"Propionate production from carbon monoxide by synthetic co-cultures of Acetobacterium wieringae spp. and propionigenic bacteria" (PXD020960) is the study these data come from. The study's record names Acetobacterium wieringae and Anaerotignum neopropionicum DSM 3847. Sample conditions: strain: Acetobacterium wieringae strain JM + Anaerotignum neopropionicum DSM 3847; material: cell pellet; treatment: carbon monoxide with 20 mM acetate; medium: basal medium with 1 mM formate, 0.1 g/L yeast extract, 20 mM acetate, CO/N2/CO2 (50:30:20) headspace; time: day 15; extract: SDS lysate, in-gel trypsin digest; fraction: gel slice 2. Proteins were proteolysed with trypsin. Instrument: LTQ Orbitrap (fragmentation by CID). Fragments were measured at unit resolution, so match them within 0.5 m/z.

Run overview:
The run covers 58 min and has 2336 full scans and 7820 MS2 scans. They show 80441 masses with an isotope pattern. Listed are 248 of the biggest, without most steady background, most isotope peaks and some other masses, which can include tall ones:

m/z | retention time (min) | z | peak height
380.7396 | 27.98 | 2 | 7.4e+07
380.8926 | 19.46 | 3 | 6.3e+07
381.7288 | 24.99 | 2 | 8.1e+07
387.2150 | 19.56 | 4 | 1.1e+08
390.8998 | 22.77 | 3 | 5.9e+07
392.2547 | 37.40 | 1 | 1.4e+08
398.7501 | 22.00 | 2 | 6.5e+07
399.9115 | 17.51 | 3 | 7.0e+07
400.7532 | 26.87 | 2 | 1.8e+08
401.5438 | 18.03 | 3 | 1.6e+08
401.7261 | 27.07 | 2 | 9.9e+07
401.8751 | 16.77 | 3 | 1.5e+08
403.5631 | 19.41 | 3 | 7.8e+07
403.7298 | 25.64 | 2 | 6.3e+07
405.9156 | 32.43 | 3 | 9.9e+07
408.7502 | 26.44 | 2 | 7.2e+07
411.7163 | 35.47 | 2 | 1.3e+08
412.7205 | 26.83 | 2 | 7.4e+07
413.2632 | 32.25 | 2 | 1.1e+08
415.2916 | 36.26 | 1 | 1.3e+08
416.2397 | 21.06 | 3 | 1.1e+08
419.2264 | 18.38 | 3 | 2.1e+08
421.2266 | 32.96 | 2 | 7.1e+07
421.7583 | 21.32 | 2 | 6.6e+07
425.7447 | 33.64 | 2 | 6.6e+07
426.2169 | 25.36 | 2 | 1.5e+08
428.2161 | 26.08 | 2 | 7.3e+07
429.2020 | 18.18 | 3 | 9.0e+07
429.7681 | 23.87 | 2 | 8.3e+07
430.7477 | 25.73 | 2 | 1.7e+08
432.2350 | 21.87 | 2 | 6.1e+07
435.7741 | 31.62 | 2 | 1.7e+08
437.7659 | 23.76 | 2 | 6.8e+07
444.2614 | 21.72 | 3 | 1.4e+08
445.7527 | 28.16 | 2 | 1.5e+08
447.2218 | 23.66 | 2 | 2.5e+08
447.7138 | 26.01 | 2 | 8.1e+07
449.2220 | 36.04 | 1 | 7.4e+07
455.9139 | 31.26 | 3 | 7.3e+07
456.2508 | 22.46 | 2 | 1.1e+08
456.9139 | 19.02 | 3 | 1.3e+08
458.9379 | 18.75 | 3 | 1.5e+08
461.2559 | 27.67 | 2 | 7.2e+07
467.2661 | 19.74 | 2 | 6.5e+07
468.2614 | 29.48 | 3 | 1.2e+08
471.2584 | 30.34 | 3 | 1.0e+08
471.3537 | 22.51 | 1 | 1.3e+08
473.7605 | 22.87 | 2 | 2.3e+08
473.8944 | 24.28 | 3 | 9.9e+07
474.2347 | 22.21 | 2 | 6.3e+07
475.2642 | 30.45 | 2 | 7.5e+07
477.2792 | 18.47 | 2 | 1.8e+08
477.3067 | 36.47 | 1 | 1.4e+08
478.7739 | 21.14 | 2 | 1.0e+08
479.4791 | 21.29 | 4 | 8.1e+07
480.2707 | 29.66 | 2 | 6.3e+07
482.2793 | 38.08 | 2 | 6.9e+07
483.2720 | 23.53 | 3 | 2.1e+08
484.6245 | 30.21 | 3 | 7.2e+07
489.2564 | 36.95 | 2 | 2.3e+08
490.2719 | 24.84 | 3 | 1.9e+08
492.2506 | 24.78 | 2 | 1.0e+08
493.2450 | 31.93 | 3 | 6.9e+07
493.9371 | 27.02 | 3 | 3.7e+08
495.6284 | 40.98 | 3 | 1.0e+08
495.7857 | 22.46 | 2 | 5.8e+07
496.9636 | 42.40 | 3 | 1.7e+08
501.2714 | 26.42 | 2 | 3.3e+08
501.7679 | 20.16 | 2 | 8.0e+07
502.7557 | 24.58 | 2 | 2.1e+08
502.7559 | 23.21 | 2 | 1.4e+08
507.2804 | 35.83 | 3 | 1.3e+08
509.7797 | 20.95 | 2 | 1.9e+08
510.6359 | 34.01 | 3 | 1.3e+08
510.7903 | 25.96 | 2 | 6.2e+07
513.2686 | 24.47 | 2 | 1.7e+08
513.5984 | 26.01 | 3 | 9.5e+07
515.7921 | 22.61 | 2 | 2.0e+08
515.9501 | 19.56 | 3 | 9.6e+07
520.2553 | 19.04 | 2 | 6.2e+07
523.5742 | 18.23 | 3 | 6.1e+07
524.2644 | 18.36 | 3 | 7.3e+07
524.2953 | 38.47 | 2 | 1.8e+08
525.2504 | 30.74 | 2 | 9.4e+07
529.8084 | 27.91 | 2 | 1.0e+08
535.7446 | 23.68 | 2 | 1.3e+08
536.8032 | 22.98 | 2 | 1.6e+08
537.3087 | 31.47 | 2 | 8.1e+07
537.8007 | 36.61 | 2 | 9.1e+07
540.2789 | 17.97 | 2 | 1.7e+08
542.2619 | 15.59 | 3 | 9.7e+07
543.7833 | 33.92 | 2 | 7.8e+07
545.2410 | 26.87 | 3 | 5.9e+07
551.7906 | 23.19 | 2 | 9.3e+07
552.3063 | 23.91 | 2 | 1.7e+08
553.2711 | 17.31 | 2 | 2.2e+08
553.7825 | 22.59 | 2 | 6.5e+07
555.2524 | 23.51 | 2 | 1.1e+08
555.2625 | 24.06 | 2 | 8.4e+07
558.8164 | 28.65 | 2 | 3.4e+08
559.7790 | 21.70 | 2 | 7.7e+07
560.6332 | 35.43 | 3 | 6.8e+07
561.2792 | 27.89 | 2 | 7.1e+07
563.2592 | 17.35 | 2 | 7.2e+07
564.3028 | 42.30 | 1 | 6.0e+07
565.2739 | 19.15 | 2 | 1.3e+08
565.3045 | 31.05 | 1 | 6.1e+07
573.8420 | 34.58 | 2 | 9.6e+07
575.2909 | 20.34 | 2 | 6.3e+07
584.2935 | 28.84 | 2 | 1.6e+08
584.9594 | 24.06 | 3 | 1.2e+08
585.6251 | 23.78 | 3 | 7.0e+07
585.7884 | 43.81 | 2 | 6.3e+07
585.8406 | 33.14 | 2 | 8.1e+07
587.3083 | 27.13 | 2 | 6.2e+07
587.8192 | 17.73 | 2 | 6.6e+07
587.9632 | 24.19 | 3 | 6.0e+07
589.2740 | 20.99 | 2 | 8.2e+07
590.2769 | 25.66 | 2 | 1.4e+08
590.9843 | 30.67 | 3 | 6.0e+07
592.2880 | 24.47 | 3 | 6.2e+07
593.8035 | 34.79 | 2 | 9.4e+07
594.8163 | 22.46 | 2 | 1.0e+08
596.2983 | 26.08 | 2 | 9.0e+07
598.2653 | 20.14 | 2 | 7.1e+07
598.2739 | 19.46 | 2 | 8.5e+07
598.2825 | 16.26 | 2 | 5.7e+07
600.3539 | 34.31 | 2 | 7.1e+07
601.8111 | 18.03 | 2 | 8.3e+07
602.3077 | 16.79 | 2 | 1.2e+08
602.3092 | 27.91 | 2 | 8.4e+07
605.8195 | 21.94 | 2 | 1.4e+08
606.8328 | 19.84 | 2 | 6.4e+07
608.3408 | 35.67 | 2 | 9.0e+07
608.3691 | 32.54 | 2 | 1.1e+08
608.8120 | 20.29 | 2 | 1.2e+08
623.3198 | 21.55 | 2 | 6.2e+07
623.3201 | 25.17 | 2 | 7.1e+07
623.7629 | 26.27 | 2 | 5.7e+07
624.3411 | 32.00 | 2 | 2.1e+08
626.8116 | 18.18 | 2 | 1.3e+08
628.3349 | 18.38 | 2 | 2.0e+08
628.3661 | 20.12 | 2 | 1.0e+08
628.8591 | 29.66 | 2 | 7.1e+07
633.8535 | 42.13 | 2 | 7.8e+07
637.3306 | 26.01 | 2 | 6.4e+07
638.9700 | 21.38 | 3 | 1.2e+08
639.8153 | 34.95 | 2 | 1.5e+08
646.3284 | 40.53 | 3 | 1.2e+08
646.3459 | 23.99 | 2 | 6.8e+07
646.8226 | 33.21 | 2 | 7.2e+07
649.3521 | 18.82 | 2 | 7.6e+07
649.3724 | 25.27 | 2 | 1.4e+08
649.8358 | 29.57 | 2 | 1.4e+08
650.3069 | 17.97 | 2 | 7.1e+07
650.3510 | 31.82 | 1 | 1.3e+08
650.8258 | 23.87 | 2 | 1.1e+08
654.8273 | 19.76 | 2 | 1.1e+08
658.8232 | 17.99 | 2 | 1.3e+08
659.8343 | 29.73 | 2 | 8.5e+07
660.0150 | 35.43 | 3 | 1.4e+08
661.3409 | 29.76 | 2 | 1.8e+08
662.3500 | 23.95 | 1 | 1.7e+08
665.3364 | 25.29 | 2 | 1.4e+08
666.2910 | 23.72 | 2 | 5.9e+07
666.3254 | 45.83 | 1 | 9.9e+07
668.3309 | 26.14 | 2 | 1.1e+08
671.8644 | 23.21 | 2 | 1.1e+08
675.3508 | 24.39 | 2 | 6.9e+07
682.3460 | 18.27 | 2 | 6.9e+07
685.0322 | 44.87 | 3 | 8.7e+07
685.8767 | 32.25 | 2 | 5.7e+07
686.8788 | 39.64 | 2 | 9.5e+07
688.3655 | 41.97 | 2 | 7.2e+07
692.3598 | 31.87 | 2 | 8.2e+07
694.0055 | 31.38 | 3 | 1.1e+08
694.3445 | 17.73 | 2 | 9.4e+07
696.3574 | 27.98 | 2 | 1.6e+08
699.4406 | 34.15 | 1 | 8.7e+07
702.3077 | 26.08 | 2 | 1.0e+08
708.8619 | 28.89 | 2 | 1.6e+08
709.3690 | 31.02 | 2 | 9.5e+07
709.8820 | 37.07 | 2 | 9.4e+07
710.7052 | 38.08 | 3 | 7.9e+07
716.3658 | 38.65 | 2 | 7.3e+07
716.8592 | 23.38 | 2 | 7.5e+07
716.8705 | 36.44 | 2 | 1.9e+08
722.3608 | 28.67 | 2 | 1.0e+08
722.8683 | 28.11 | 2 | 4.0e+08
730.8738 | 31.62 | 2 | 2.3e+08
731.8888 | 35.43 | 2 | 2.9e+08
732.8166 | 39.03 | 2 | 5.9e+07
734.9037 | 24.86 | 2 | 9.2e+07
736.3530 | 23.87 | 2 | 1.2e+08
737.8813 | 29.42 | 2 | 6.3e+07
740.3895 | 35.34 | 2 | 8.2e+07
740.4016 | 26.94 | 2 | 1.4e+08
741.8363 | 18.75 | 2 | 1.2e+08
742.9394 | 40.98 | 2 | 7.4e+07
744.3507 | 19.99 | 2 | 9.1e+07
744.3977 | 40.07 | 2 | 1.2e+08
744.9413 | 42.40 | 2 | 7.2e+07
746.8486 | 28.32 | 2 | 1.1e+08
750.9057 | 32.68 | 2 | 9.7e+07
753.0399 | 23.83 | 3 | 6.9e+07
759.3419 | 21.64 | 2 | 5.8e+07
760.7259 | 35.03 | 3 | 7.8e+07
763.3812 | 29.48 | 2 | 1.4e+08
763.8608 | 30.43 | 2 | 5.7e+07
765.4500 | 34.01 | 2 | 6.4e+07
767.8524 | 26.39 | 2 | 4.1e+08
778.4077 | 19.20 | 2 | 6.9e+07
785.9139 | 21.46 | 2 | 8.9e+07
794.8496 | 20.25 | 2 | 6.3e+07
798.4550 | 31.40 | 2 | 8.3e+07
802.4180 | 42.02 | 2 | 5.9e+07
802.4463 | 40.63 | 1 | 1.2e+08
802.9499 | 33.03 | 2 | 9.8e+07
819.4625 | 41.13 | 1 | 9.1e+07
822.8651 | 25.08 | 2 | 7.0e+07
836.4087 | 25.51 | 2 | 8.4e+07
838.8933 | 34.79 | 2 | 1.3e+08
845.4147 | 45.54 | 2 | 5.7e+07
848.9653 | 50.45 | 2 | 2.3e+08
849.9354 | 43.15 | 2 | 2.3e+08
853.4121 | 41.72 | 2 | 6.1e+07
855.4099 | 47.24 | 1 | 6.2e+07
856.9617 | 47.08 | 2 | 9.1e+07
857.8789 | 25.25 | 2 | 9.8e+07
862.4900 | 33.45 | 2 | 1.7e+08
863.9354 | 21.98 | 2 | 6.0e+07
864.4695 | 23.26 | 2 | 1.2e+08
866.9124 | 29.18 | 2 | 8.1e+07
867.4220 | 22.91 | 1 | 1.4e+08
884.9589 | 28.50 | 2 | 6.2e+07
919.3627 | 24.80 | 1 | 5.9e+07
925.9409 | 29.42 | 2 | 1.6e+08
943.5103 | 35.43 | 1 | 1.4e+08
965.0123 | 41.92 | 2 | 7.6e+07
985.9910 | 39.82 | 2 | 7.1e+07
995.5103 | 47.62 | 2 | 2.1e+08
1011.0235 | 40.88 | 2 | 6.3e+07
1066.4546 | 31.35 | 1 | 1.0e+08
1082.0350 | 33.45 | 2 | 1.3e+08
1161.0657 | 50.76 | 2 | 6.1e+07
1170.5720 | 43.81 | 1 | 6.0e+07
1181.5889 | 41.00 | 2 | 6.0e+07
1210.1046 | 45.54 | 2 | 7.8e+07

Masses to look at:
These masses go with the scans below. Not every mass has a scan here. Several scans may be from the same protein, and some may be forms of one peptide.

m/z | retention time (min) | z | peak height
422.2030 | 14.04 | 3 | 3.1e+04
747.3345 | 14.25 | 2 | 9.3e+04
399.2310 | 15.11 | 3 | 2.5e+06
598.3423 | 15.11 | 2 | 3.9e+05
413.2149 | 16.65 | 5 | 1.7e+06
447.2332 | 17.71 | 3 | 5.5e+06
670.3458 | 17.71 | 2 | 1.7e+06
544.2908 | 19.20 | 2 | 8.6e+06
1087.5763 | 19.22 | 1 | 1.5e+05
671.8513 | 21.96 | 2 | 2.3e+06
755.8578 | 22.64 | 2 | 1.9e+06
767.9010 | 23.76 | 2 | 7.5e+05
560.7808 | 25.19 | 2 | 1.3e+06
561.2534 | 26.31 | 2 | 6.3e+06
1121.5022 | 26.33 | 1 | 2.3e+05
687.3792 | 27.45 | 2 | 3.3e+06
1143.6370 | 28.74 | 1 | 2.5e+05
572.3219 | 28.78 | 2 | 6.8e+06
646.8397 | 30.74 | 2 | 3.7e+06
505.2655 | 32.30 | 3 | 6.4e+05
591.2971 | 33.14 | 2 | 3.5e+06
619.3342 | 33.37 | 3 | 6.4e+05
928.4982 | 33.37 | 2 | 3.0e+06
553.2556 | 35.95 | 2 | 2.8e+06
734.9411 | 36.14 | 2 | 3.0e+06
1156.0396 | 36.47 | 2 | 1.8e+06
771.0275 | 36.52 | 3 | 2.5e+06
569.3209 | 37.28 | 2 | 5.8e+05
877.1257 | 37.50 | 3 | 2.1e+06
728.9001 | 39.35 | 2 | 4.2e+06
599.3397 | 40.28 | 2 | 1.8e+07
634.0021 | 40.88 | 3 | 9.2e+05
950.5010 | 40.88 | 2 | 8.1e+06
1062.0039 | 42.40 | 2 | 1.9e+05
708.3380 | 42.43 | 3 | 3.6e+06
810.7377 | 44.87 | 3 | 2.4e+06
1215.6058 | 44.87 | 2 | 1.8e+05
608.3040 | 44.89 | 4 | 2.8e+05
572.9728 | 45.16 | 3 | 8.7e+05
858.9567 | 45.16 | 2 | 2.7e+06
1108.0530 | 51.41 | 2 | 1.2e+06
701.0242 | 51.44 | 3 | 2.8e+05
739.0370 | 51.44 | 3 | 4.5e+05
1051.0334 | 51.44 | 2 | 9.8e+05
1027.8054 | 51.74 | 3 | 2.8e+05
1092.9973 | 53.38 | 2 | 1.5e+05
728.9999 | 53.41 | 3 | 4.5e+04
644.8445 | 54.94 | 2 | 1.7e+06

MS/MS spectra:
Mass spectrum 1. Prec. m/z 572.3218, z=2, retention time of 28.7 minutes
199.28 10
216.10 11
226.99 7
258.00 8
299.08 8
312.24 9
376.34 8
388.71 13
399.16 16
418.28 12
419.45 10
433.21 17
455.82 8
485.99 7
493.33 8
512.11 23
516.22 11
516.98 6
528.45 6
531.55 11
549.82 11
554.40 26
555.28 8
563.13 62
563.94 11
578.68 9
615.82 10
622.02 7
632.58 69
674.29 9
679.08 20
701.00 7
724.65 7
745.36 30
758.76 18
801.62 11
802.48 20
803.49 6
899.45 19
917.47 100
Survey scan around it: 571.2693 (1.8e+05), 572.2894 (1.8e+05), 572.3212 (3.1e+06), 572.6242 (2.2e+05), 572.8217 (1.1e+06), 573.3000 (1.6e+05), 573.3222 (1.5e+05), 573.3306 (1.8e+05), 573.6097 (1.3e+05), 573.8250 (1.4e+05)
Peak assignments: 917.47 -> y8, 632.58 -> y5, 563.13 -> prec-H2O 2+, 745.36 -> y6, 512.11 -> b5, 802.48 -> y7, 899.45 -> y8-H2O, 399.16 -> b4, 418.28 -> y3, 531.55 -> y4, 199.28 -> a2, 226.99 -> b2, 803.49 -> y7 M+1
Best match: IIDGLTIENR (99%)

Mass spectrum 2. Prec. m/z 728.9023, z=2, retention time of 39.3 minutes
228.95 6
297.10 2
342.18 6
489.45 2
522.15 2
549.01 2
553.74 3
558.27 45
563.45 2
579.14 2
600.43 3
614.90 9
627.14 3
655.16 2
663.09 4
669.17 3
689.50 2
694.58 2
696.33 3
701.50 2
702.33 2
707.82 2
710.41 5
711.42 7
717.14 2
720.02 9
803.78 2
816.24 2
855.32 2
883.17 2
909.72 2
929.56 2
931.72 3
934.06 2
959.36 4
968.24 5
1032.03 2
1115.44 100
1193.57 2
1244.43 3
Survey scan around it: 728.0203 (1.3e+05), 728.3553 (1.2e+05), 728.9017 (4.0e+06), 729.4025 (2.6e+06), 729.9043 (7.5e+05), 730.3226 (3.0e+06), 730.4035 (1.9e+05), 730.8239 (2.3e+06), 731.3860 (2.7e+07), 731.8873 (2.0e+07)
Peak assignments: 1115.44 -> y10, 558.27 -> y10 2+, 614.90 -> y11 2+, 720.02 -> prec-H2O 2+, 228.95 -> b2, 968.24 -> b9, 627.14 -> b6, 522.15 -> b5-H2O, 855.32 -> b8
Best match: DLIPTSEVINDIK (99%)

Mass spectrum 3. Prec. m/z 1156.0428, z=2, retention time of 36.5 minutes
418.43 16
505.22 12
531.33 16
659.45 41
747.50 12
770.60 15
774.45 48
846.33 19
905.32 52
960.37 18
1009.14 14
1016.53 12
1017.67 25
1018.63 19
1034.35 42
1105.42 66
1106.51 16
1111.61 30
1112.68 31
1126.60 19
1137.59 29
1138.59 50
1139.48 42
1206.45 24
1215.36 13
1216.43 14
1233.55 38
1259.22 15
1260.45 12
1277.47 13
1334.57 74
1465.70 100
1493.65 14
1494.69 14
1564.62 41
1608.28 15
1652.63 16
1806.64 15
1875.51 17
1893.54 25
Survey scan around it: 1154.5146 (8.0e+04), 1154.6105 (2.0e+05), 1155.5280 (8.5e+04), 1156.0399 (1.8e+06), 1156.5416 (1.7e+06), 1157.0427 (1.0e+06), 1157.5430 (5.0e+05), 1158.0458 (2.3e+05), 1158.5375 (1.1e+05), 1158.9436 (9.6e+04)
Peak assignments: 1465.70 -> y12, 1334.57 -> y11, 1105.42 -> y9, 905.32 -> y7, 774.45 -> y6, 1034.35 -> y8, 659.45 -> y5, 1564.62 -> y13, 1233.55 -> y10, 1206.45 -> b10, 846.33 -> b7, 960.37 -> b8-NH3, 1652.63 -> b14, 418.43 -> y3, 531.33 -> y4, 1106.51 -> y9 M+1, 1806.64 -> y15, 1009.14 -> y17-H2O 2+, 1216.43 -> y10-NH3, 1277.47 -> b11, 1215.36 -> y10-H2O, 1016.53 -> y8-H2O, 505.22 -> b4, 747.50 -> b6
Best match: YILDNQVMTQAEMDQLNER (99%)

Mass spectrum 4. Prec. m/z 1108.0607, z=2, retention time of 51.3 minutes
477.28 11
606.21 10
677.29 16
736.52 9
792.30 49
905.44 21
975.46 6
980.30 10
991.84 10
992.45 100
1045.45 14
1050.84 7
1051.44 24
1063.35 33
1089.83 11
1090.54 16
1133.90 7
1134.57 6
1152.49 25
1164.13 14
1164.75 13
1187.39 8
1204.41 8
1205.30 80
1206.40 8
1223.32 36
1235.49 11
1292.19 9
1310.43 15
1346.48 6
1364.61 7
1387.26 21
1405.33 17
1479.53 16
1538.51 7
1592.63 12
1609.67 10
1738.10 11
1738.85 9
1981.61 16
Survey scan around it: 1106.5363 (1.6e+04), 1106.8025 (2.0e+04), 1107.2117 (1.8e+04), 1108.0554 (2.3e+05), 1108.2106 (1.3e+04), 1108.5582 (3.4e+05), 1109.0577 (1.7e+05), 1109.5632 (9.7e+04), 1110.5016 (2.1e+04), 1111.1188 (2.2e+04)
Peak assignments: 992.45 -> y9, 792.30 -> y7, 1223.32 -> b12, 1063.35 -> y10, 1152.49 -> b11, 1051.44 -> b10, 905.44 -> y8, 677.29 -> y6, 1479.53 -> y14, 1981.61 -> b19, 1310.43 -> b13, 1045.45 -> y10-H2O, 1592.63 -> y15, 477.28 -> y4, 1235.49 -> y12, 1609.67 -> b16, 980.30 -> b9, 606.21 -> y5, 1738.85 -> b17, 736.52 -> b7, 1538.51 -> b15, 1364.61 -> y13, 1050.84 -> y20 2+, 1346.48 -> y13-H2O, 1134.57 -> b11-H2O, 975.46 -> y9-NH3
Best match: DAPIILLDEATASLDAENESK (99%)

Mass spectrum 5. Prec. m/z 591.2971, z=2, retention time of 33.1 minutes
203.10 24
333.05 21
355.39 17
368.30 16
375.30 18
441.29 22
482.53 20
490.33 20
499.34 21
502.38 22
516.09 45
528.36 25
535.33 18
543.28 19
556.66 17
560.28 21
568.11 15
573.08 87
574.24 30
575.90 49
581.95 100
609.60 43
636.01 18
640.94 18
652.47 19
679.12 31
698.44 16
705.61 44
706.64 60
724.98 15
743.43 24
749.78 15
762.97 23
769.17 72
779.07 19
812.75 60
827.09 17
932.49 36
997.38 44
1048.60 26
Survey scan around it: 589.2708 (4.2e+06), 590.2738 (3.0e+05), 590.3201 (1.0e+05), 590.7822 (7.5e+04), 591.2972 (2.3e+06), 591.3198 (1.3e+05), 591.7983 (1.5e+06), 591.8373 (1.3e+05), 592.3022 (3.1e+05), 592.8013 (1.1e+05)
Peak assignments: 581.95 -> prec-H2O 2+, 573.08 -> b5, 769.17 -> y6, 997.38 -> y8, 574.24 -> b5 M+1, 743.43 -> b7, 499.34 -> y8 2+, 490.33 -> y8-H2O 2+
Best match: ALDIC[Carbamidomethyl]GLYEK (98%)

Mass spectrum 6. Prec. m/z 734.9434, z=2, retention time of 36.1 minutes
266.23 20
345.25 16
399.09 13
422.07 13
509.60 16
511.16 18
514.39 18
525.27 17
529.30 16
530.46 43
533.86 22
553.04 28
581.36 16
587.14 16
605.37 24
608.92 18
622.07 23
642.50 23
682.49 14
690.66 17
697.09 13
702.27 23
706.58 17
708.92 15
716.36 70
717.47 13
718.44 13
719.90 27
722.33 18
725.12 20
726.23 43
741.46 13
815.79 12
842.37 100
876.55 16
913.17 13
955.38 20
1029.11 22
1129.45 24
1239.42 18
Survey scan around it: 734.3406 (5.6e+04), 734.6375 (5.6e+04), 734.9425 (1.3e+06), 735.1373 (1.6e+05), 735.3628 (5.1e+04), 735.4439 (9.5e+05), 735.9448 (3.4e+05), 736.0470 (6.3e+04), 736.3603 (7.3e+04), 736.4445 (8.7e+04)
Peak assignments: none made
Best match: no peptide assigned

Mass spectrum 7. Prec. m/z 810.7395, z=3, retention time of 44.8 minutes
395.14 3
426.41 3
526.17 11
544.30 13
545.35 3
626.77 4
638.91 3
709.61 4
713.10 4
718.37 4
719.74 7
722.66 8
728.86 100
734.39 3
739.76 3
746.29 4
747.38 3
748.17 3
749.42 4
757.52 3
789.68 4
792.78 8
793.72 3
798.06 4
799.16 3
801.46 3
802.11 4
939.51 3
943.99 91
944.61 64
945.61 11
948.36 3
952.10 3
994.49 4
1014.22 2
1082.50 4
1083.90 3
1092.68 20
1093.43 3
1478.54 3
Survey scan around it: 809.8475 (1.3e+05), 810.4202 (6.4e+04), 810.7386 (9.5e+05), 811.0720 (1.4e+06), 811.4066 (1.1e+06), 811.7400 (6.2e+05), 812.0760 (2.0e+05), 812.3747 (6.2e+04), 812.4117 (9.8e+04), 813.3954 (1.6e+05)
Peak assignments: 728.86 -> y19 3+, 943.99 -> y16 2+, 1092.68 -> y19 2+, 544.30 -> b5, 526.17 -> b5-H2O, 626.77 -> y10 2+, 789.68 -> y13 2+, 1478.54 -> y12, 739.76 -> y12 2+, 545.35 -> b5 M+1
Best match: MDPTVPLVVPEVNPEDLDWHK (90%)

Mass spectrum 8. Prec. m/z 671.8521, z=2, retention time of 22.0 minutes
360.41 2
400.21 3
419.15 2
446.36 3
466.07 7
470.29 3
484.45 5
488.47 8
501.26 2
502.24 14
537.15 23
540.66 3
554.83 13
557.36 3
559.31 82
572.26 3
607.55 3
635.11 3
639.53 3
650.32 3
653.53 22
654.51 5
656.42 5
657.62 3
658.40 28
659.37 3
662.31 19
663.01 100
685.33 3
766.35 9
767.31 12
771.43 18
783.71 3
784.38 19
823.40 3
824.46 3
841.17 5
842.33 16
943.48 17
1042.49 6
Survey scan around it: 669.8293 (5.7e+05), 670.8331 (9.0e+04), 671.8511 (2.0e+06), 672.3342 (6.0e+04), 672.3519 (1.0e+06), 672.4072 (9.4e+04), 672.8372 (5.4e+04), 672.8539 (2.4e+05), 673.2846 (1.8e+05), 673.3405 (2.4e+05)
Peak assignments: 663.01 -> prec-H2O 2+, 559.31 -> y7, 658.40 -> y8, 784.38 -> b8, 771.43 -> y9, 943.48 -> y11, 842.33 -> y10, 502.24 -> y6, 767.31 -> b8-NH3, 766.35 -> b8-H2O, 1042.49 -> y12, 659.37 -> y8 M+1, 685.33 -> b7, 400.21 -> b4, 823.40 -> b9-H2O, 572.26 -> b6, 501.26 -> b5
Best match: QGDVTALVGPSGGGK (99%)

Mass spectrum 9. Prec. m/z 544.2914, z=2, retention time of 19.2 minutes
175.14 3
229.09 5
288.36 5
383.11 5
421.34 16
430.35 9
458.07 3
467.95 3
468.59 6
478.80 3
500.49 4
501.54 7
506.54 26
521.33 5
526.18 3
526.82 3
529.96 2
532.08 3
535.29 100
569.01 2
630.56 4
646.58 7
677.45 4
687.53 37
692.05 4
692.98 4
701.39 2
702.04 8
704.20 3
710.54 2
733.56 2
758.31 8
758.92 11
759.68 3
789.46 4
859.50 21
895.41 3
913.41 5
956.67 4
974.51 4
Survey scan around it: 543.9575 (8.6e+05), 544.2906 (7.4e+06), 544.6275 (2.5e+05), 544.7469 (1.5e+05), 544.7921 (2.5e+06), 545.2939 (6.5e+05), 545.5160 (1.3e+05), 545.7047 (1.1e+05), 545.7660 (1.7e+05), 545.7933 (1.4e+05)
Peak assignments: 535.29 -> prec-H2O 2+, 687.53 -> y6, 859.50 -> y8, 421.34 -> y8-H2O 2+, 430.35 -> y8 2+ or a5, 758.31 -> y7, 501.54 -> y4, 383.11 -> b4-H2O, 288.36 -> y2, 913.41 -> b9, 229.09 -> b2, 974.51 -> y9, 630.56 -> y5, 175.14 -> y1, 895.41 -> b9-H2O, 458.07 -> b5, 701.39 -> b7
Best match: IDTAGENVIR (99%)

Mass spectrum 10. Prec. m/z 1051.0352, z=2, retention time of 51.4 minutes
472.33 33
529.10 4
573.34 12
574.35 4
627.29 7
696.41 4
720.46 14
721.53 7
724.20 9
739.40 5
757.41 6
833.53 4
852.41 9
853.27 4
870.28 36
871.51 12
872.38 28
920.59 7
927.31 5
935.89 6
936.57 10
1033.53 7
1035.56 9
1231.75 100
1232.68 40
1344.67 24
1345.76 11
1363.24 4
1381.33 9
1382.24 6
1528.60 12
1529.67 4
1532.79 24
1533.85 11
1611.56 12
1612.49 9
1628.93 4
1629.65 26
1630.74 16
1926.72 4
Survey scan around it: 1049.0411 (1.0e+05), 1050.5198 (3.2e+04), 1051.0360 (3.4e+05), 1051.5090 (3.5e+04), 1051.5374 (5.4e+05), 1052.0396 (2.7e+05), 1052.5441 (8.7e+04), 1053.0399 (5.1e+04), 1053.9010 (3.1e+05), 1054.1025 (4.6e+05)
Peak assignments: 1231.75 -> y11, 1232.68 -> y11 M+1, 870.28 -> b8, 472.33 -> y4, 872.38 -> y16 2+, 1629.65 -> b15, 1344.67 -> y12, 1532.79 -> y14, 1630.74 -> b15 M+1, 720.46 -> y6, 1528.60 -> b14, 573.34 -> y5, 1345.76 -> y12 M+1, 1533.85 -> y14 M+1, 1035.56 -> y9, 852.41 -> b8-H2O, 721.53 -> y6 M+1, 920.59 -> y8, 935.89 -> y17 2+, 757.41 -> b7, 739.40 -> b7-H2O, 1628.93 -> y15-NH3, 1926.72 -> b18, 574.35 -> y5 M+1, 833.53 -> y7, 1529.67 -> b14 M+1
Best match: DDQPIGMLPVDSIFTPVTR (99%)

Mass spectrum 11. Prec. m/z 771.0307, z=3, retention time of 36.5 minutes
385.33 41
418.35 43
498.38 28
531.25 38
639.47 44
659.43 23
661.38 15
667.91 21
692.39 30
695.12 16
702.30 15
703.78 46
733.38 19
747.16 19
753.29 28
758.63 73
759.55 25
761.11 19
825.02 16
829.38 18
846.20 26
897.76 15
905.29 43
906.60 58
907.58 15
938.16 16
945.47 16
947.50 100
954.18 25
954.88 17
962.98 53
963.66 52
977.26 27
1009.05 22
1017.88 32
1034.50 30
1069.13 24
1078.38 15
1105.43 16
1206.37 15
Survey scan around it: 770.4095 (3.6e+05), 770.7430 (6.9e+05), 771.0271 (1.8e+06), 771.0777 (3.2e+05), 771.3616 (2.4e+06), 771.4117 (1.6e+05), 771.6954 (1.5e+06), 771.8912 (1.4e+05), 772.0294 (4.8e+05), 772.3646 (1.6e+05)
Same neutral mass as scan 3, at another charge and at about the same time. Shared peaks include that scan's b6, b10, y3, y4, y5, y7, y8 and y9.
Peak assignments: 947.50 -> b16 2+, 703.78 -> b12 2+, 639.47 -> b11 2+, 905.29 -> y7, 418.35 -> y3, 531.25 -> y4, 1017.88 -> y17 2+, 1034.50 -> y8, 977.26 -> b8, 1069.13 -> b18 2+, 659.43 -> y5, 1009.05 -> y17-H2O 2+, 667.91 -> y11 2+, 733.38 -> y12 2+, 747.16 -> b6, 829.38 -> b7-NH3, 1105.43 -> y9, 1078.38 -> b9, 1206.37 -> b10
Best match: YILDNQVMTQAEMDQLNER (99%)

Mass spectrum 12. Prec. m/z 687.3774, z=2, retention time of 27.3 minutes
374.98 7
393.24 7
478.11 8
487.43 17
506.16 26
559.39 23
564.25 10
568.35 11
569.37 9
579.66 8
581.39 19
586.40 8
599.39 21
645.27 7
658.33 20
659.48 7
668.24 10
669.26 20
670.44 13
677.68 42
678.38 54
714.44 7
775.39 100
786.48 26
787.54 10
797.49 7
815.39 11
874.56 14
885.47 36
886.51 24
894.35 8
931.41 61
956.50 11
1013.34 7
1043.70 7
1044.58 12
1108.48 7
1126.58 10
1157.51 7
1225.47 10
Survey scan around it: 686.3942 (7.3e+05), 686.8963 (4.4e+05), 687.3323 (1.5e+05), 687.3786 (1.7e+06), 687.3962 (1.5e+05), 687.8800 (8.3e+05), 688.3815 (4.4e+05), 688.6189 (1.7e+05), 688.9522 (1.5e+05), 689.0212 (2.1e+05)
Peak assignments: 775.39 -> y7, 931.41 -> y9, 678.38 -> prec-H2O 2+, 559.39 -> y5, 599.39 -> b6, 658.33 -> a7, 581.39 -> b6-H2O, 874.56 -> y8, 1044.58 -> y10, 815.39 -> b8, 1126.58 -> b11, 894.35 -> b9-H2O, 1108.48 -> b11-H2O, 797.49 -> b8-H2O
Best match: IDTLGVSEPTITK (99%)

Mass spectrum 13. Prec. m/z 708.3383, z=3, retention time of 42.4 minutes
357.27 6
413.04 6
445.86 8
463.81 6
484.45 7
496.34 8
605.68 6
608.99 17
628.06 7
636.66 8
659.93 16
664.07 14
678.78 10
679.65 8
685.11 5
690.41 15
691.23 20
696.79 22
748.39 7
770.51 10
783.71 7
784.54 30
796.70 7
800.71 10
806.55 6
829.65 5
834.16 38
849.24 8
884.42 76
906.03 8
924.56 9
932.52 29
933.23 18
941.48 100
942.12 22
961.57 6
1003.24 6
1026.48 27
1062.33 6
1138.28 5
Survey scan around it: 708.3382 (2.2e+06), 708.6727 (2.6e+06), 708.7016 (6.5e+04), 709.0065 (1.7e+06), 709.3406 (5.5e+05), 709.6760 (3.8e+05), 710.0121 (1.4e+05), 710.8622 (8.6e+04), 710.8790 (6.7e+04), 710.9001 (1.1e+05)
Peak assignments: 941.48 -> y16 2+, 884.42 -> y15 2+, 834.16 -> y14 2+, 784.54 -> y13 2+, 932.52 -> y16-H2O 2+, 1026.48 -> y18 2+, 628.06 -> y16 3+
Best match: AGINTVEDLANKTEEEMMK (99%)

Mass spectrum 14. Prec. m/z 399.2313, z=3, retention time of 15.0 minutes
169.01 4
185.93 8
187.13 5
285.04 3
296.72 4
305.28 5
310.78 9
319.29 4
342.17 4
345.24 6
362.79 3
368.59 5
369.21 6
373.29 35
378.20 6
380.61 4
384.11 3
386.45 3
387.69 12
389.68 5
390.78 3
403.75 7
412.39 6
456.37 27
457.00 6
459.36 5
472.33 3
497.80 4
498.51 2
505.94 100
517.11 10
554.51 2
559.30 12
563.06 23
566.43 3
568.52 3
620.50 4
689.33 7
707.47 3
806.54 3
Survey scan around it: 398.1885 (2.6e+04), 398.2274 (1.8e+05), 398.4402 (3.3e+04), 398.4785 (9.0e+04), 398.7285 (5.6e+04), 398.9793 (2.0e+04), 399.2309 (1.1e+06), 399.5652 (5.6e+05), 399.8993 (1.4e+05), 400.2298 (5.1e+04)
Peak assignments: 505.94 -> y9 2+, 373.29 -> y3, 456.37 -> y8 2+, 563.06 -> y10 2+, 559.30 -> y5, 517.11 -> b10-NH3 2+, 185.93 -> b2, 378.20 -> y7 2+, 412.39 -> b8 2+, 169.01 -> b2-NH3, 319.29 -> b6 2+, 472.33 -> y4, 362.79 -> b7 2+, 285.04 -> b3
Best match: ANVRPVSVPEK (99%)

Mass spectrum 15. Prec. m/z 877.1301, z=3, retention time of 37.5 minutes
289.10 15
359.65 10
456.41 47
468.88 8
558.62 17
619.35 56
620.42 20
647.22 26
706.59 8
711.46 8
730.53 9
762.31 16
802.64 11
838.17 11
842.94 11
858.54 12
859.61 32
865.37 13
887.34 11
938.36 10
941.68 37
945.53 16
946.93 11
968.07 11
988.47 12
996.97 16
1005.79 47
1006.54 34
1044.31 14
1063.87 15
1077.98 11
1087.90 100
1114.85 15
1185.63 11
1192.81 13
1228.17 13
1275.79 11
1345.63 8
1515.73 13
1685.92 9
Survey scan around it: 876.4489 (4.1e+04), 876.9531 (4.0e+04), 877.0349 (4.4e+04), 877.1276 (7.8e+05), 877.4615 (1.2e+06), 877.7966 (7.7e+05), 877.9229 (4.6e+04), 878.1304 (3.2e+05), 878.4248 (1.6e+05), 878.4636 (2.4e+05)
Peak assignments: 1087.90 -> b20 2+, 619.35 -> y5, 1005.79 -> b19 2+, 456.41 -> y4, 620.42 -> y5 M+1, 996.97 -> b19-H2O 2+, 945.53 -> b9, 1114.85 -> y10, 1228.17 -> b23 2+, 1515.73 -> b14, 1192.81 -> b22 2+, 1185.63 -> y22-H2O 2+
Best match: KLYSDAPGIVLQDDPANNVYPLAR (90%)

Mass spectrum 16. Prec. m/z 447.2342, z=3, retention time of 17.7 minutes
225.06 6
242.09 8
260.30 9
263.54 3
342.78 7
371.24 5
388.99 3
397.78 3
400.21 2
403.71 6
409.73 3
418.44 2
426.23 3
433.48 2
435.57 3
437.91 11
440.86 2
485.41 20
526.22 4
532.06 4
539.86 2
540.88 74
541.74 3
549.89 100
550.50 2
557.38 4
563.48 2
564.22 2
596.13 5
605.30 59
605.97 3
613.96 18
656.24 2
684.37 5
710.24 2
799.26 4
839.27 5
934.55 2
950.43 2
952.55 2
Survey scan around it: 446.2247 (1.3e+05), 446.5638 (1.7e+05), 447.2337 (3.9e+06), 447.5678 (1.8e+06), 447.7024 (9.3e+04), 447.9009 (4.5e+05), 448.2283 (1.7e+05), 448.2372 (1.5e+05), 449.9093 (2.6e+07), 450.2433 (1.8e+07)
Peak assignments: 549.89 -> y10 2+, 540.88 -> b10 2+, 485.41 -> y9 2+, 613.96 -> y11 2+, 260.30 -> y2, 242.09 -> b2, 342.78 -> y6 2+, 225.06 -> b2-NH3, 684.37 -> y6, 526.22 -> y4, 799.26 -> y7, 656.24 -> b6
Best match: IQEGLDSAHEIK (99%)

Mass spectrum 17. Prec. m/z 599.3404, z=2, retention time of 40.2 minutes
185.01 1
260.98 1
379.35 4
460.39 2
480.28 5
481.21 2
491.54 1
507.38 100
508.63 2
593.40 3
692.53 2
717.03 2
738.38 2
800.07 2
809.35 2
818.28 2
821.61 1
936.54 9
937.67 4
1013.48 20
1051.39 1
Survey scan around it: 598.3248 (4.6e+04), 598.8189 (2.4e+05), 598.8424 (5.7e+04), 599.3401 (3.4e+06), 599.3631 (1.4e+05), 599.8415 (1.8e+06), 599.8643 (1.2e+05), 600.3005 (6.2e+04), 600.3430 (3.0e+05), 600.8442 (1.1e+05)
Peak assignments: 507.38 -> y9 2+, 1013.48 -> y9, 379.35 -> b4-H2O, 809.35 -> b8, 738.38 -> b7
Best match: AIPDEVLAELK (90%)

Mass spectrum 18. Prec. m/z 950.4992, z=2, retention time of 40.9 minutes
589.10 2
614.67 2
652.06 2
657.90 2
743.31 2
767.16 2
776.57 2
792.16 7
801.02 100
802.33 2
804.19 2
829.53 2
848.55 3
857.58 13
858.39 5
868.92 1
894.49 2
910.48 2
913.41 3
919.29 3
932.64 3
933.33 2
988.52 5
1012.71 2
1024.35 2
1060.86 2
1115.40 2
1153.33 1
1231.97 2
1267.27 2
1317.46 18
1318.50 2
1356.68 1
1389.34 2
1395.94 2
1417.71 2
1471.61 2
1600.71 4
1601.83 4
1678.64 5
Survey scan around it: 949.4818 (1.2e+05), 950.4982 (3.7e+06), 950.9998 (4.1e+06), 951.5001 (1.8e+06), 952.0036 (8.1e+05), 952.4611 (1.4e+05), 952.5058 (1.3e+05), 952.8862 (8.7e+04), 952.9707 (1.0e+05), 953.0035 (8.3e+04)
Peak assignments: 801.02 -> y15 2+, 1317.46 -> y12, 857.58 -> y16 2+, 858.39 -> y8, 1678.64 -> b16-H2O, 1600.71 -> y15, 1601.83 -> y15 M+1, 848.55 -> y16-H2O 2+, 913.41 -> b9, 1024.35 -> b10-H2O, 1115.40 -> y10, 1318.50 -> y12 M+1
Best match: VSIPSVSDQEEALDLIGK (90%)

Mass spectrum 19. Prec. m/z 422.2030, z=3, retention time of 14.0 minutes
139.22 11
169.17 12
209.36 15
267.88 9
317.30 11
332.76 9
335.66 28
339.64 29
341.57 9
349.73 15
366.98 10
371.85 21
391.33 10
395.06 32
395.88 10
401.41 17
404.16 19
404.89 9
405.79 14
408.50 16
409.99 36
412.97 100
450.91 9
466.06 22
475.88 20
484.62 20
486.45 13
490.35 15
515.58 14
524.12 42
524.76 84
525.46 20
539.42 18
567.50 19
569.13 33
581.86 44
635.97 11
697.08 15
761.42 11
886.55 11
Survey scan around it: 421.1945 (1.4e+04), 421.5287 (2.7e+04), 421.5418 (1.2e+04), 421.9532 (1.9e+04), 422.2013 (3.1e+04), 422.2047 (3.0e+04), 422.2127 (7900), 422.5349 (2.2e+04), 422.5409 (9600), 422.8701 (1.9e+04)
Peak assignments: none made
Best match: unidentified

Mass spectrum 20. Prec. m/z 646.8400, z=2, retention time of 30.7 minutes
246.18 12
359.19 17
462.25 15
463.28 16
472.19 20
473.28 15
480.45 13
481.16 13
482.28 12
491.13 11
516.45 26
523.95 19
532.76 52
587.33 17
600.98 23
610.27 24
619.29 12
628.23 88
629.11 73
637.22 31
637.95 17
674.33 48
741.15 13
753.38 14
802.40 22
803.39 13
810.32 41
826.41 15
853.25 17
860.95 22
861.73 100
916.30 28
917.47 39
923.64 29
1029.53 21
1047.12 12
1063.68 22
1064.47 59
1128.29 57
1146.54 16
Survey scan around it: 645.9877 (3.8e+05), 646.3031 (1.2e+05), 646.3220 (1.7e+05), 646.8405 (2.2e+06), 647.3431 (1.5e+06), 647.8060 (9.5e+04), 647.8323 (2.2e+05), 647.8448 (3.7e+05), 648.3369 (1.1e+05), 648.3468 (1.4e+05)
Peak assignments: 1064.47 -> y9, 532.76 -> y9 2+, 674.33 -> y6, 917.47 -> y8, 916.30 -> b8-H2O, 802.40 -> y7, 472.19 -> y4, 587.33 -> y5, 637.95 -> prec-H2O 2+, 359.19 -> y3, 1146.54 -> b10, 803.39 -> y7 M+1, 246.18 -> y2, 619.29 -> b5, 491.13 -> b4
Best match: EVFDQSDIIVK (99%)

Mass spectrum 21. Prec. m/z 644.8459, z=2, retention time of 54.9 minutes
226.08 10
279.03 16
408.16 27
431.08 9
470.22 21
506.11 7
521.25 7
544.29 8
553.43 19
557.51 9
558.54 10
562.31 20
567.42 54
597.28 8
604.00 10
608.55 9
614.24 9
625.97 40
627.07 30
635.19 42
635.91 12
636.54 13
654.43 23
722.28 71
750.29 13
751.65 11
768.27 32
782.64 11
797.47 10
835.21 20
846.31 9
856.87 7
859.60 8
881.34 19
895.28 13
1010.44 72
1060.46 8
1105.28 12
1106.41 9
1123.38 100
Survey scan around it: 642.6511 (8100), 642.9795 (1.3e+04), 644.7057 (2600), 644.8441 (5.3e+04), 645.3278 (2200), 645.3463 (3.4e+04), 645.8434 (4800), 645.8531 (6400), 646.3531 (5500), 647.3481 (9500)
Peak assignments: 1123.38 -> b10, 1010.44 -> b9, 722.28 -> y6, 635.19 -> y5, 768.27 -> b7, 408.16 -> y3, 835.21 -> y7, 881.34 -> b8, 279.03 -> y2, 750.29 -> b7-H2O, 635.91 -> prec-H2O 2+, 1060.46 -> y9, 521.25 -> y4
Best match: DLPQLSNLELF (99%)

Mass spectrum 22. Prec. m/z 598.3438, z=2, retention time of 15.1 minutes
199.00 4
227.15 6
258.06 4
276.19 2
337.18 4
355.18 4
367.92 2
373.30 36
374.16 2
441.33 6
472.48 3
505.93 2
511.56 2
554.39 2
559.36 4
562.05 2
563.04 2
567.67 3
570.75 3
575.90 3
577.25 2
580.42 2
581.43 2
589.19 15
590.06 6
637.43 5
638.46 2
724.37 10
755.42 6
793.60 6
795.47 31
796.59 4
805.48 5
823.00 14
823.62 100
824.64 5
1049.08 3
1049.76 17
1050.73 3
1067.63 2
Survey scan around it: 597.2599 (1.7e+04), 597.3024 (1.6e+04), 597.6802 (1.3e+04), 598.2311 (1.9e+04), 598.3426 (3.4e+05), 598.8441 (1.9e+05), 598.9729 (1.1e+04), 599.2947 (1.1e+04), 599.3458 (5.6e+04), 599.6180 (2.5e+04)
The same neutral mass as scan 14, in a different charge state and at about the same time. Recurring here: scan 14's y3, y4, y5 and y10 2+.
Peak assignments: 823.62 -> b8, 373.30 -> y3, 795.47 -> a8, 1049.76 -> b10, 589.19 -> prec-H2O 2+, 724.37 -> b7, 441.33 -> b4, 755.42 -> y7, 637.43 -> b6, 824.64 -> b8 M+1, 805.48 -> b8-H2O, 559.36 -> y5, 258.06 -> y2-H2O, 355.18 -> y3-H2O, 1050.73 -> b10 M+1, 472.48 -> y4, 638.46 -> b6 M+1, 563.04 -> y10 2+, 374.16 -> y3 M+1, 276.19 -> y2
Best match: ANVRPVSVPEK (99%)

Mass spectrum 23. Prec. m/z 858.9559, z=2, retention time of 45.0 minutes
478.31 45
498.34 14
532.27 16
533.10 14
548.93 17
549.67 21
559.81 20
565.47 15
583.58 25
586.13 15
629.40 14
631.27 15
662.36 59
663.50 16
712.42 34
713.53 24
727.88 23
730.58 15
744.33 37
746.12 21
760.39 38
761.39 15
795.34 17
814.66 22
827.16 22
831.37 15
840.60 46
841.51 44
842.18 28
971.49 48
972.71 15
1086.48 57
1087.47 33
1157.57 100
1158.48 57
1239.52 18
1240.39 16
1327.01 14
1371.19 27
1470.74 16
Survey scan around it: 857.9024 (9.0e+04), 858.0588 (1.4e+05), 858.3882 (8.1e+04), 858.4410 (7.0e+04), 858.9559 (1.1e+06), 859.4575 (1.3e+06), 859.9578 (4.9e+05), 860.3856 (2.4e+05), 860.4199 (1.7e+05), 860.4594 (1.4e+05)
Peak assignments: 1157.57 -> y11, 662.36 -> y6, 1158.48 -> y11 M+1, 1086.48 -> y10, 971.49 -> y9, 478.31 -> y4, 744.33 -> y7-NH3, 1087.47 -> y10 M+1, 746.12 -> b7, 1239.52 -> b12 or y12-NH3, 663.50 -> y6 M+1, 532.27 -> a5, 1470.74 -> y14, 831.37 -> a8, 631.27 -> b6
Best match: VFVDVADIPVLASDEK (99%)

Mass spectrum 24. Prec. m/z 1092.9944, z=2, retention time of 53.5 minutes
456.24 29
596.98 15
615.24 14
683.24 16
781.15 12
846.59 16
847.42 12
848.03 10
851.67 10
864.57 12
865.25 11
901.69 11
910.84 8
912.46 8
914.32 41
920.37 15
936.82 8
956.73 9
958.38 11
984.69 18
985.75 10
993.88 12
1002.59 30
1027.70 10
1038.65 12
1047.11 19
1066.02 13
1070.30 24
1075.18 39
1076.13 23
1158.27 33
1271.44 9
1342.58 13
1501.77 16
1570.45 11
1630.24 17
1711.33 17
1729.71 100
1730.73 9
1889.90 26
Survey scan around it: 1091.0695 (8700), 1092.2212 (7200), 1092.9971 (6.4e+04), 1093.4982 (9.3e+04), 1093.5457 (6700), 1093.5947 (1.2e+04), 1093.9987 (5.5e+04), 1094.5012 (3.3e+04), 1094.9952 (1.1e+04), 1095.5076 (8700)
Peak assignments: 1729.71 -> b16, 914.32 -> b9, 1158.27 -> y9, 1002.59 -> b18 2+, 456.24 -> y3, 1889.90 -> b17, 1070.30 -> y8-NH3, 683.24 -> y5, 615.24 -> b6, 1342.58 -> y11, 781.15 -> y6-NH3, 1570.45 -> y13, 958.38 -> y7, 1027.70 -> b10, 1271.44 -> y10, 1730.73 -> b16 M+1
Best match: DLTDAVIDAIAEC[Carbamidomethyl]DKVC[Carbamidomethyl]NY (99%)

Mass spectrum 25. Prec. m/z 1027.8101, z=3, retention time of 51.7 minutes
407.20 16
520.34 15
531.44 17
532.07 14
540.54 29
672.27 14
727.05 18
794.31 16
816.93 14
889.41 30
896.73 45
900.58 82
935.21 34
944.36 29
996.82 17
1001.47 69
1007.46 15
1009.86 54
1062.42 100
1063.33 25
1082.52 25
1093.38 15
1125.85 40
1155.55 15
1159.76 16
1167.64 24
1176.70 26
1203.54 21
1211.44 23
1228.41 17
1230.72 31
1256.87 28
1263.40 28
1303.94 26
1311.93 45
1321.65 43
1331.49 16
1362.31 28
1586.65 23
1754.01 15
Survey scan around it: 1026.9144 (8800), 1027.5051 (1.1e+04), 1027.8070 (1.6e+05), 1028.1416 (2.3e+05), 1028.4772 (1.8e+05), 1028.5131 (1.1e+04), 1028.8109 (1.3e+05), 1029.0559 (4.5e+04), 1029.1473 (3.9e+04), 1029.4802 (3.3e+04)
Peak assignments: 1062.42 -> y9, 1001.47 -> b19-H2O 2+, 1311.93 -> y23 2+, 896.73 -> b9, 1256.87 -> b24-H2O 2+, 1362.31 -> y24 2+, 1176.70 -> y10, 1082.52 -> b11, 1063.33 -> y9 M+1, 1586.65 -> b15-H2O, 1159.76 -> y10-NH3, 1093.38 -> y19 2+, 532.07 -> y9 2+
Best match: ETGATGSEYADYVMETLSNPNLDAIYEK (90%)

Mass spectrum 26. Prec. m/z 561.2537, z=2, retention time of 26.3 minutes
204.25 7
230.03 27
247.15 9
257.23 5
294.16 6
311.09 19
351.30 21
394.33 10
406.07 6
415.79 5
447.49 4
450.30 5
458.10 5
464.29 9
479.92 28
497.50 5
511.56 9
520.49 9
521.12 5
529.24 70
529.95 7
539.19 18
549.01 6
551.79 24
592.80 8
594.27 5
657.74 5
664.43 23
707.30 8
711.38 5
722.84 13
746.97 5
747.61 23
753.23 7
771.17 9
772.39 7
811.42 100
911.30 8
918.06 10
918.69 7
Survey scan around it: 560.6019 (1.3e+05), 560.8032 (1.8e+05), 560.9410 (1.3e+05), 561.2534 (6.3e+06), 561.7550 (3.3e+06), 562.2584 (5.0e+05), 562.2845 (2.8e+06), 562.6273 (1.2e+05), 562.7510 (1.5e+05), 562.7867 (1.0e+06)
Peak assignments: 811.42 -> y7, 529.24 -> b4, 479.92 -> y8 2+, 664.43 -> y6, 351.30 -> y3, 311.09 -> b2, 464.29 -> y4, 771.17 -> b6, 204.25 -> y2, 753.23 -> b6-H2O, 458.10 -> b3
Best match: YM[Oxidation]M[Oxidation]AELFGK (99%)

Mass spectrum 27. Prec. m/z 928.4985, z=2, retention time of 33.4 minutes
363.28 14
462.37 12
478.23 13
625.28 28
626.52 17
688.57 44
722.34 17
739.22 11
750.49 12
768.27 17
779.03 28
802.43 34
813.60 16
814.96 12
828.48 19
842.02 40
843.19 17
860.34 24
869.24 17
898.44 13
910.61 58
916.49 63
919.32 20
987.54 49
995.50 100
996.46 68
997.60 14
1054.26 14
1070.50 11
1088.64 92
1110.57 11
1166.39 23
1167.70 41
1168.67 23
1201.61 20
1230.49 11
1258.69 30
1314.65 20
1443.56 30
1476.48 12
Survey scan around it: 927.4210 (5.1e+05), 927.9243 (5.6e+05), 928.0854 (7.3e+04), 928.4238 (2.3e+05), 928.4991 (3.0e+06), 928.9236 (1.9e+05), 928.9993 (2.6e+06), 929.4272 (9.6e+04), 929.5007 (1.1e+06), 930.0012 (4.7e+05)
Peak assignments: 1088.64 -> y10, 916.49 -> y8, 987.54 -> y9, 688.57 -> y6, 802.43 -> y7, 1258.69 -> y12, 779.03 -> y15 2+, 1168.67 -> b12, 1201.61 -> y11, 828.48 -> y16 2+, 722.34 -> y14 2+, 363.28 -> y3, 478.23 -> y4, 898.44 -> y8-H2O, 750.49 -> b8-H2O, 1070.50 -> y10-H2O
Best match: SLVIGQGITANNPIDTSR (99%)

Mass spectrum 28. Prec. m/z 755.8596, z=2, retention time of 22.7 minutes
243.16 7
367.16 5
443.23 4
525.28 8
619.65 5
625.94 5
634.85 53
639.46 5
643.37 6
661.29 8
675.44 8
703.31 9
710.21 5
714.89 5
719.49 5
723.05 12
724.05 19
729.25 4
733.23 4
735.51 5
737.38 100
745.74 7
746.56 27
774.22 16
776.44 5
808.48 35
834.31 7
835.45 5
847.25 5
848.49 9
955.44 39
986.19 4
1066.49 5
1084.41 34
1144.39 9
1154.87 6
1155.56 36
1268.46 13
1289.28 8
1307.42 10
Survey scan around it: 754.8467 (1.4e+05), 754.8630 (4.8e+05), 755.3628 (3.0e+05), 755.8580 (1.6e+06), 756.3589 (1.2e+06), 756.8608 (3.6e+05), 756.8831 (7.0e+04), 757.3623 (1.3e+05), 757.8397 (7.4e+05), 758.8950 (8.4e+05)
Peak assignments: 737.38 -> y7, 634.85 -> y12 2+, 955.44 -> y9, 1155.56 -> y11, 808.48 -> y8, 1084.41 -> y10, 774.22 -> b7, 1268.46 -> y12, 1307.42 -> b12, 703.31 -> b6, 1144.39 -> b11, 675.44 -> a6, 525.28 -> y5, 243.16 -> b2, 625.94 -> y12-H2O 2+, 367.16 -> y3, 719.49 -> y7-H2O, 1066.49 -> y10-H2O
Best match: IEIAEM[Oxidation]APDGTYGK (99%)

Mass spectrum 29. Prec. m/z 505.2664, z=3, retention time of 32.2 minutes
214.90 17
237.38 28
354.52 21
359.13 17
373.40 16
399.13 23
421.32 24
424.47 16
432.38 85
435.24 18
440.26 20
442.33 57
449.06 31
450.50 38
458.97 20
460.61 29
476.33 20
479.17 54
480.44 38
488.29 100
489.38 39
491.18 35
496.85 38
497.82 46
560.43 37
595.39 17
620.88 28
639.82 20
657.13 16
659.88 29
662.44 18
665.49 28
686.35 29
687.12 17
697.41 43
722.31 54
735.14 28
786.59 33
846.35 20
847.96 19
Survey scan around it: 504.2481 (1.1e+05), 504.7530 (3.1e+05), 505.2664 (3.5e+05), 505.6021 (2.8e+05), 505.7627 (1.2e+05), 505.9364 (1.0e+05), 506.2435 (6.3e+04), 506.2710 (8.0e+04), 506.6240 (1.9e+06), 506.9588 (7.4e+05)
Peak assignments: 442.33 -> b5, 722.31 -> y14 2+, 496.85 -> b11-H2O 2+, 480.44 -> y9 2+, 686.35 -> y13 2+, 399.13 -> b8 2+, 359.13 -> y7 2+
Best match: AAADLINQAAAEVEK (35%); other (65%)

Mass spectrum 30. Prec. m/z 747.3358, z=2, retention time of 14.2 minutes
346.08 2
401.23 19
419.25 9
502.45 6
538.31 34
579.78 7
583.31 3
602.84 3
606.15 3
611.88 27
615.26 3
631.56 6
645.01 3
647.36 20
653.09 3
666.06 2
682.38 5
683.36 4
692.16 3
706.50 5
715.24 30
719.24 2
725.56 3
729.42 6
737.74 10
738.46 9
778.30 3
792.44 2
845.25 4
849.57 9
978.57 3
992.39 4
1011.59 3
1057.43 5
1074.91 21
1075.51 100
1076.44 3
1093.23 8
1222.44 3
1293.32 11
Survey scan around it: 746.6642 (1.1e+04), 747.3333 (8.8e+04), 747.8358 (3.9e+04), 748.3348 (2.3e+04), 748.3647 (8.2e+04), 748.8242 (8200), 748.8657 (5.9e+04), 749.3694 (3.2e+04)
Peak assignments: 1075.51 -> y9, 538.31 -> y9 2+, 611.88 -> y10 2+, 647.36 -> y11 2+, 401.23 -> y3 or b4-H2O, 1293.32 -> y11, 849.57 -> y7, 419.25 -> b4, 738.46 -> prec-H2O 2+, 502.45 -> y4, 631.56 -> y5, 1057.43 -> y9-H2O, 845.25 -> b8-H2O, 992.39 -> b9, 1076.44 -> y9 M+1, 778.30 -> y6, 978.57 -> y8, 1222.44 -> y10
Best match: TVAM[Oxidation]PEAM[Oxidation]ETPER (99%)

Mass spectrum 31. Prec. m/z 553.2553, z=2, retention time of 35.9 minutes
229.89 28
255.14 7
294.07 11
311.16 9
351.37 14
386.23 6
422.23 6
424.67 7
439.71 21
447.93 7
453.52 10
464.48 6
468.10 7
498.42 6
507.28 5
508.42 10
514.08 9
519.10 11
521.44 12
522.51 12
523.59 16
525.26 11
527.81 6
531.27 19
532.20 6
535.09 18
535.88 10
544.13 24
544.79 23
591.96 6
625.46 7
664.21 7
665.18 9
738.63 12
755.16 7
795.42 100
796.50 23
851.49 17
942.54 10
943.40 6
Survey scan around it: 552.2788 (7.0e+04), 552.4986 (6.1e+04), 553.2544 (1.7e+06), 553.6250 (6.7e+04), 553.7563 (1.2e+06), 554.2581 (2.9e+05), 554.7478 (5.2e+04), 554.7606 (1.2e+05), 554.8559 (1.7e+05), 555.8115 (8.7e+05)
Against scan 26, this peptide measures about 16.00 Da lighter. Recurring here: scan 26's b2, y3 and y4. Shifted by that mass: scan 26's y7 to 795.42.
Peak assignments: 795.42 -> y7, 544.13 -> prec-H2O 2+, 796.50 -> y7 M+1, 351.37 -> y3, 942.54 -> y8, 311.16 -> b2, 464.48 -> y4, 943.40 -> y8 M+1
Best match: YM[Oxidation]MAELFGK (99%)

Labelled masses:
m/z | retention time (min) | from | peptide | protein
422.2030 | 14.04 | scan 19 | unassigned | -
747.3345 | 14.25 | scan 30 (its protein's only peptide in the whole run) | TVAM[Oxidation]PEAM[Oxidation]ETPER | Electron transfer flavoprotein subunit alpha/FixB family protein (A0A5D0WI36) (rests on one peptide)
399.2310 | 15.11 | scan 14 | ANVRPVSVPEK | Isocitrate/isopropylmalate dehydrogenase family protein (A0A5D0WPE9)
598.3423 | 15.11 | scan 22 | ANVRPVSVPEK | Isocitrate/isopropylmalate dehydrogenase family protein (A0A5D0WPE9)
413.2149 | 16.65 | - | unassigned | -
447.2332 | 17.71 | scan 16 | IQEGLDSAHEIK | Putative ABC transporter ATP-binding protein (A0A136WCH8)
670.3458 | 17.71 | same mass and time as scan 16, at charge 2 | IQEGLDSAHEIK | Putative ABC transporter ATP-binding protein (A0A136WCH8)
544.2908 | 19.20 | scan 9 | IDTAGENVIR | Beta-lactamase family protein (A0A5D0WJ77)
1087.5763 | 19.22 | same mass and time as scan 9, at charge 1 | IDTAGENVIR | Beta-lactamase family protein (A0A5D0WJ77)
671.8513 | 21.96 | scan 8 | QGDVTALVGPSGGGK | Putative ABC transporter ATP-binding protein (A0A136WCH8)
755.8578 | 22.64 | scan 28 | IEIAEM[Oxidation]APDGTYGK | rpoA
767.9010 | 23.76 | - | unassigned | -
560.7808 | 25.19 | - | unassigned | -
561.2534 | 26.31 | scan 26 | YM[Oxidation]M[Oxidation]AELFGK | Thiamine pyrophosphate-dependent dehydrogenase E1 component subunit alpha (A0A5D0WQH5)
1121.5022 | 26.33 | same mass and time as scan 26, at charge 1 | YM[Oxidation]M[Oxidation]AELFGK | Thiamine pyrophosphate-dependent dehydrogenase E1 component subunit alpha (A0A5D0WQH5)
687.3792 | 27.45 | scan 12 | IDTLGVSEPTITK | secD
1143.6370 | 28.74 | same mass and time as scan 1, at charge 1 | IIDGLTIENR | Isocitrate/isopropylmalate dehydrogenase family protein (A0A5D0WPE9)
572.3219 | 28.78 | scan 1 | IIDGLTIENR | Isocitrate/isopropylmalate dehydrogenase family protein (A0A5D0WPE9)
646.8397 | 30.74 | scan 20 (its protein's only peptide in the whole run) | EVFDQSDIIVK | ald2 (rests on one peptide)
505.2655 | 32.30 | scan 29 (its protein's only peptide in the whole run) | AAADLINQAAAEVEK (only a guess) | NAD(P)/FAD-dependent oxidoreductase (A0ABY6HBP9), if the peptide is right (rests on one peptide)
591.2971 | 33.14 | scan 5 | ALDIC[Carbamidomethyl]GLYEK | Isocitrate/isopropylmalate dehydrogenase family protein (A0A5D0WPE9)
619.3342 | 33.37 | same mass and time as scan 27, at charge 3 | SLVIGQGITANNPIDTSR | Beta-lactamase family protein (A0A5D0WJ77)
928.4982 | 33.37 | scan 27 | SLVIGQGITANNPIDTSR | Beta-lactamase family protein (A0A5D0WJ77)
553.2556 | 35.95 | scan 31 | YM[Oxidation]MAELFGK | Thiamine pyrophosphate-dependent dehydrogenase E1 component subunit alpha (A0A5D0WQH5)
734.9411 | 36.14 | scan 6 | unassigned | -
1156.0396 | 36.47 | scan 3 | YILDNQVMTQAEMDQLNER | Thiamine pyrophosphate-dependent dehydrogenase E1 component subunit alpha (A0A5D0WQH5)
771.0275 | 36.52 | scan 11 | YILDNQVMTQAEMDQLNER | Thiamine pyrophosphate-dependent dehydrogenase E1 component subunit alpha (A0A5D0WQH5)
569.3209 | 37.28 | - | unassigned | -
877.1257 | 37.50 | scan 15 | KLYSDAPGIVLQDDPANNVYPLAR | asd
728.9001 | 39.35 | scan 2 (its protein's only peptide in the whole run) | DLIPTSEVINDIK | cshA (rests on one peptide)
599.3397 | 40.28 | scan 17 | AIPDEVLAELK | Isocitrate/isopropylmalate dehydrogenase family protein (A0A5D0WPE9)
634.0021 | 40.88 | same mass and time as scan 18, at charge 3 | VSIPSVSDQEEALDLIGK | secD
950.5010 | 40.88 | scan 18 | VSIPSVSDQEEALDLIGK | secD
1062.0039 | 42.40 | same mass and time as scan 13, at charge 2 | AGINTVEDLANKTEEEMMK | rpoA
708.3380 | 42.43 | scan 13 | AGINTVEDLANKTEEEMMK | rpoA
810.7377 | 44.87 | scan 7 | MDPTVPLVVPEVNPEDLDWHK | asd
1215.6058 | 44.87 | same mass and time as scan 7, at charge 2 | MDPTVPLVVPEVNPEDLDWHK | asd
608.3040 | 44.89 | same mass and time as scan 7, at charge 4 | MDPTVPLVVPEVNPEDLDWHK | asd
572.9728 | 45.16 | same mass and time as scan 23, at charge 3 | VFVDVADIPVLASDEK | Beta-lactamase family protein (A0A5D0WJ77)
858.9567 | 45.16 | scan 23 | VFVDVADIPVLASDEK | Beta-lactamase family protein (A0A5D0WJ77)
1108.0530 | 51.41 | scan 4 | DAPIILLDEATASLDAENESK | Putative ABC transporter ATP-binding protein (A0A136WCH8)
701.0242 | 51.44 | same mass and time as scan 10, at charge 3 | DDQPIGMLPVDSIFTPVTR | rpoA
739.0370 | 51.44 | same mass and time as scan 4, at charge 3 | DAPIILLDEATASLDAENESK | Putative ABC transporter ATP-binding protein (A0A136WCH8)
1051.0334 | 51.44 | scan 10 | DDQPIGMLPVDSIFTPVTR | rpoA
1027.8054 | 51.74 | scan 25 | ETGATGSEYADYVMETLSNPNLDAIYEK | Isocitrate/isopropylmalate dehydrogenase family protein (A0A5D0WPE9)
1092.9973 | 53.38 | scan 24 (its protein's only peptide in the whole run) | DLTDAVIDAIAEC[Carbamidomethyl]DKVC[Carbamidomethyl]NY | tRNA-2-methylthio-N(6)-dimethylallyladenosine synthase (A0A1F2PED8) (rests on one peptide)
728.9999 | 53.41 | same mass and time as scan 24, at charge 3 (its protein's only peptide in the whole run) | DLTDAVIDAIAEC[Carbamidomethyl]DKVC[Carbamidomethyl]NY | tRNA-2-methylthio-N(6)-dimethylallyladenosine synthase (A0A1F2PED8) (rests on one peptide)
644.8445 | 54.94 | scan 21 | DLPQLSNLELF | pduD

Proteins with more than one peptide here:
- Scans 1, 5, 14, 17, 22 and 25: 5 peptides of Isocitrate/isopropylmalate dehydrogenase family protein (FXB42_09105, A0A5D0WPE9, Acetobacterium wieringae). These scans cover residues 81-90, 96-106, 143-153, 351-360 and 368-395 of its 397 residues.
- Scans 3, 11, 26 and 31: 2 peptides of Thiamine pyrophosphate-dependent dehydrogenase E1 component subunit alpha (FXB42_07610, A0A5D0WQH5, Acetobacterium wieringae). These scans cover residues 70-78 and 262-280 of its 318 residues.
- Scans 4, 8 and 16: 3 peptides of Putative ABC transporter ATP-binding protein (CLNEO_23830, A0A136WCH8, Anaerotignum neopropionicum). These scans cover residues 205-216, 363-377 and 492-512 of its 577 residues.
- Scans 7 and 15: 2 peptides of Aspartate-semialdehyde dehydrogenase (asd, A0ABY6H9Y6, Acetobacterium wieringae). These scans cover residues 102-122 and 256-279 of its 332 residues.
- Scans 9, 23 and 27: 3 peptides of Beta-lactamase family protein (FXB42_13400, A0A5D0WJ77, Acetobacterium wieringae). These scans cover residues 475-492, 574-589 and 592-601 of its 664 residues.
- Scans 10, 13 and 28: 3 peptides of DNA-directed RNA polymerase subunit alpha (rpoA, A0A136WCW2, Anaerotignum neopropionicum). These scans cover residues 9-22, 161-179 and 273-291 of its 319 residues.
- Scans 12 and 18: 2 peptides of Protein translocase subunit SecD (secD, A0ABY6HA86, Acetobacterium wieringae). These scans cover residues 88-100 and 108-125 of its 422 residues.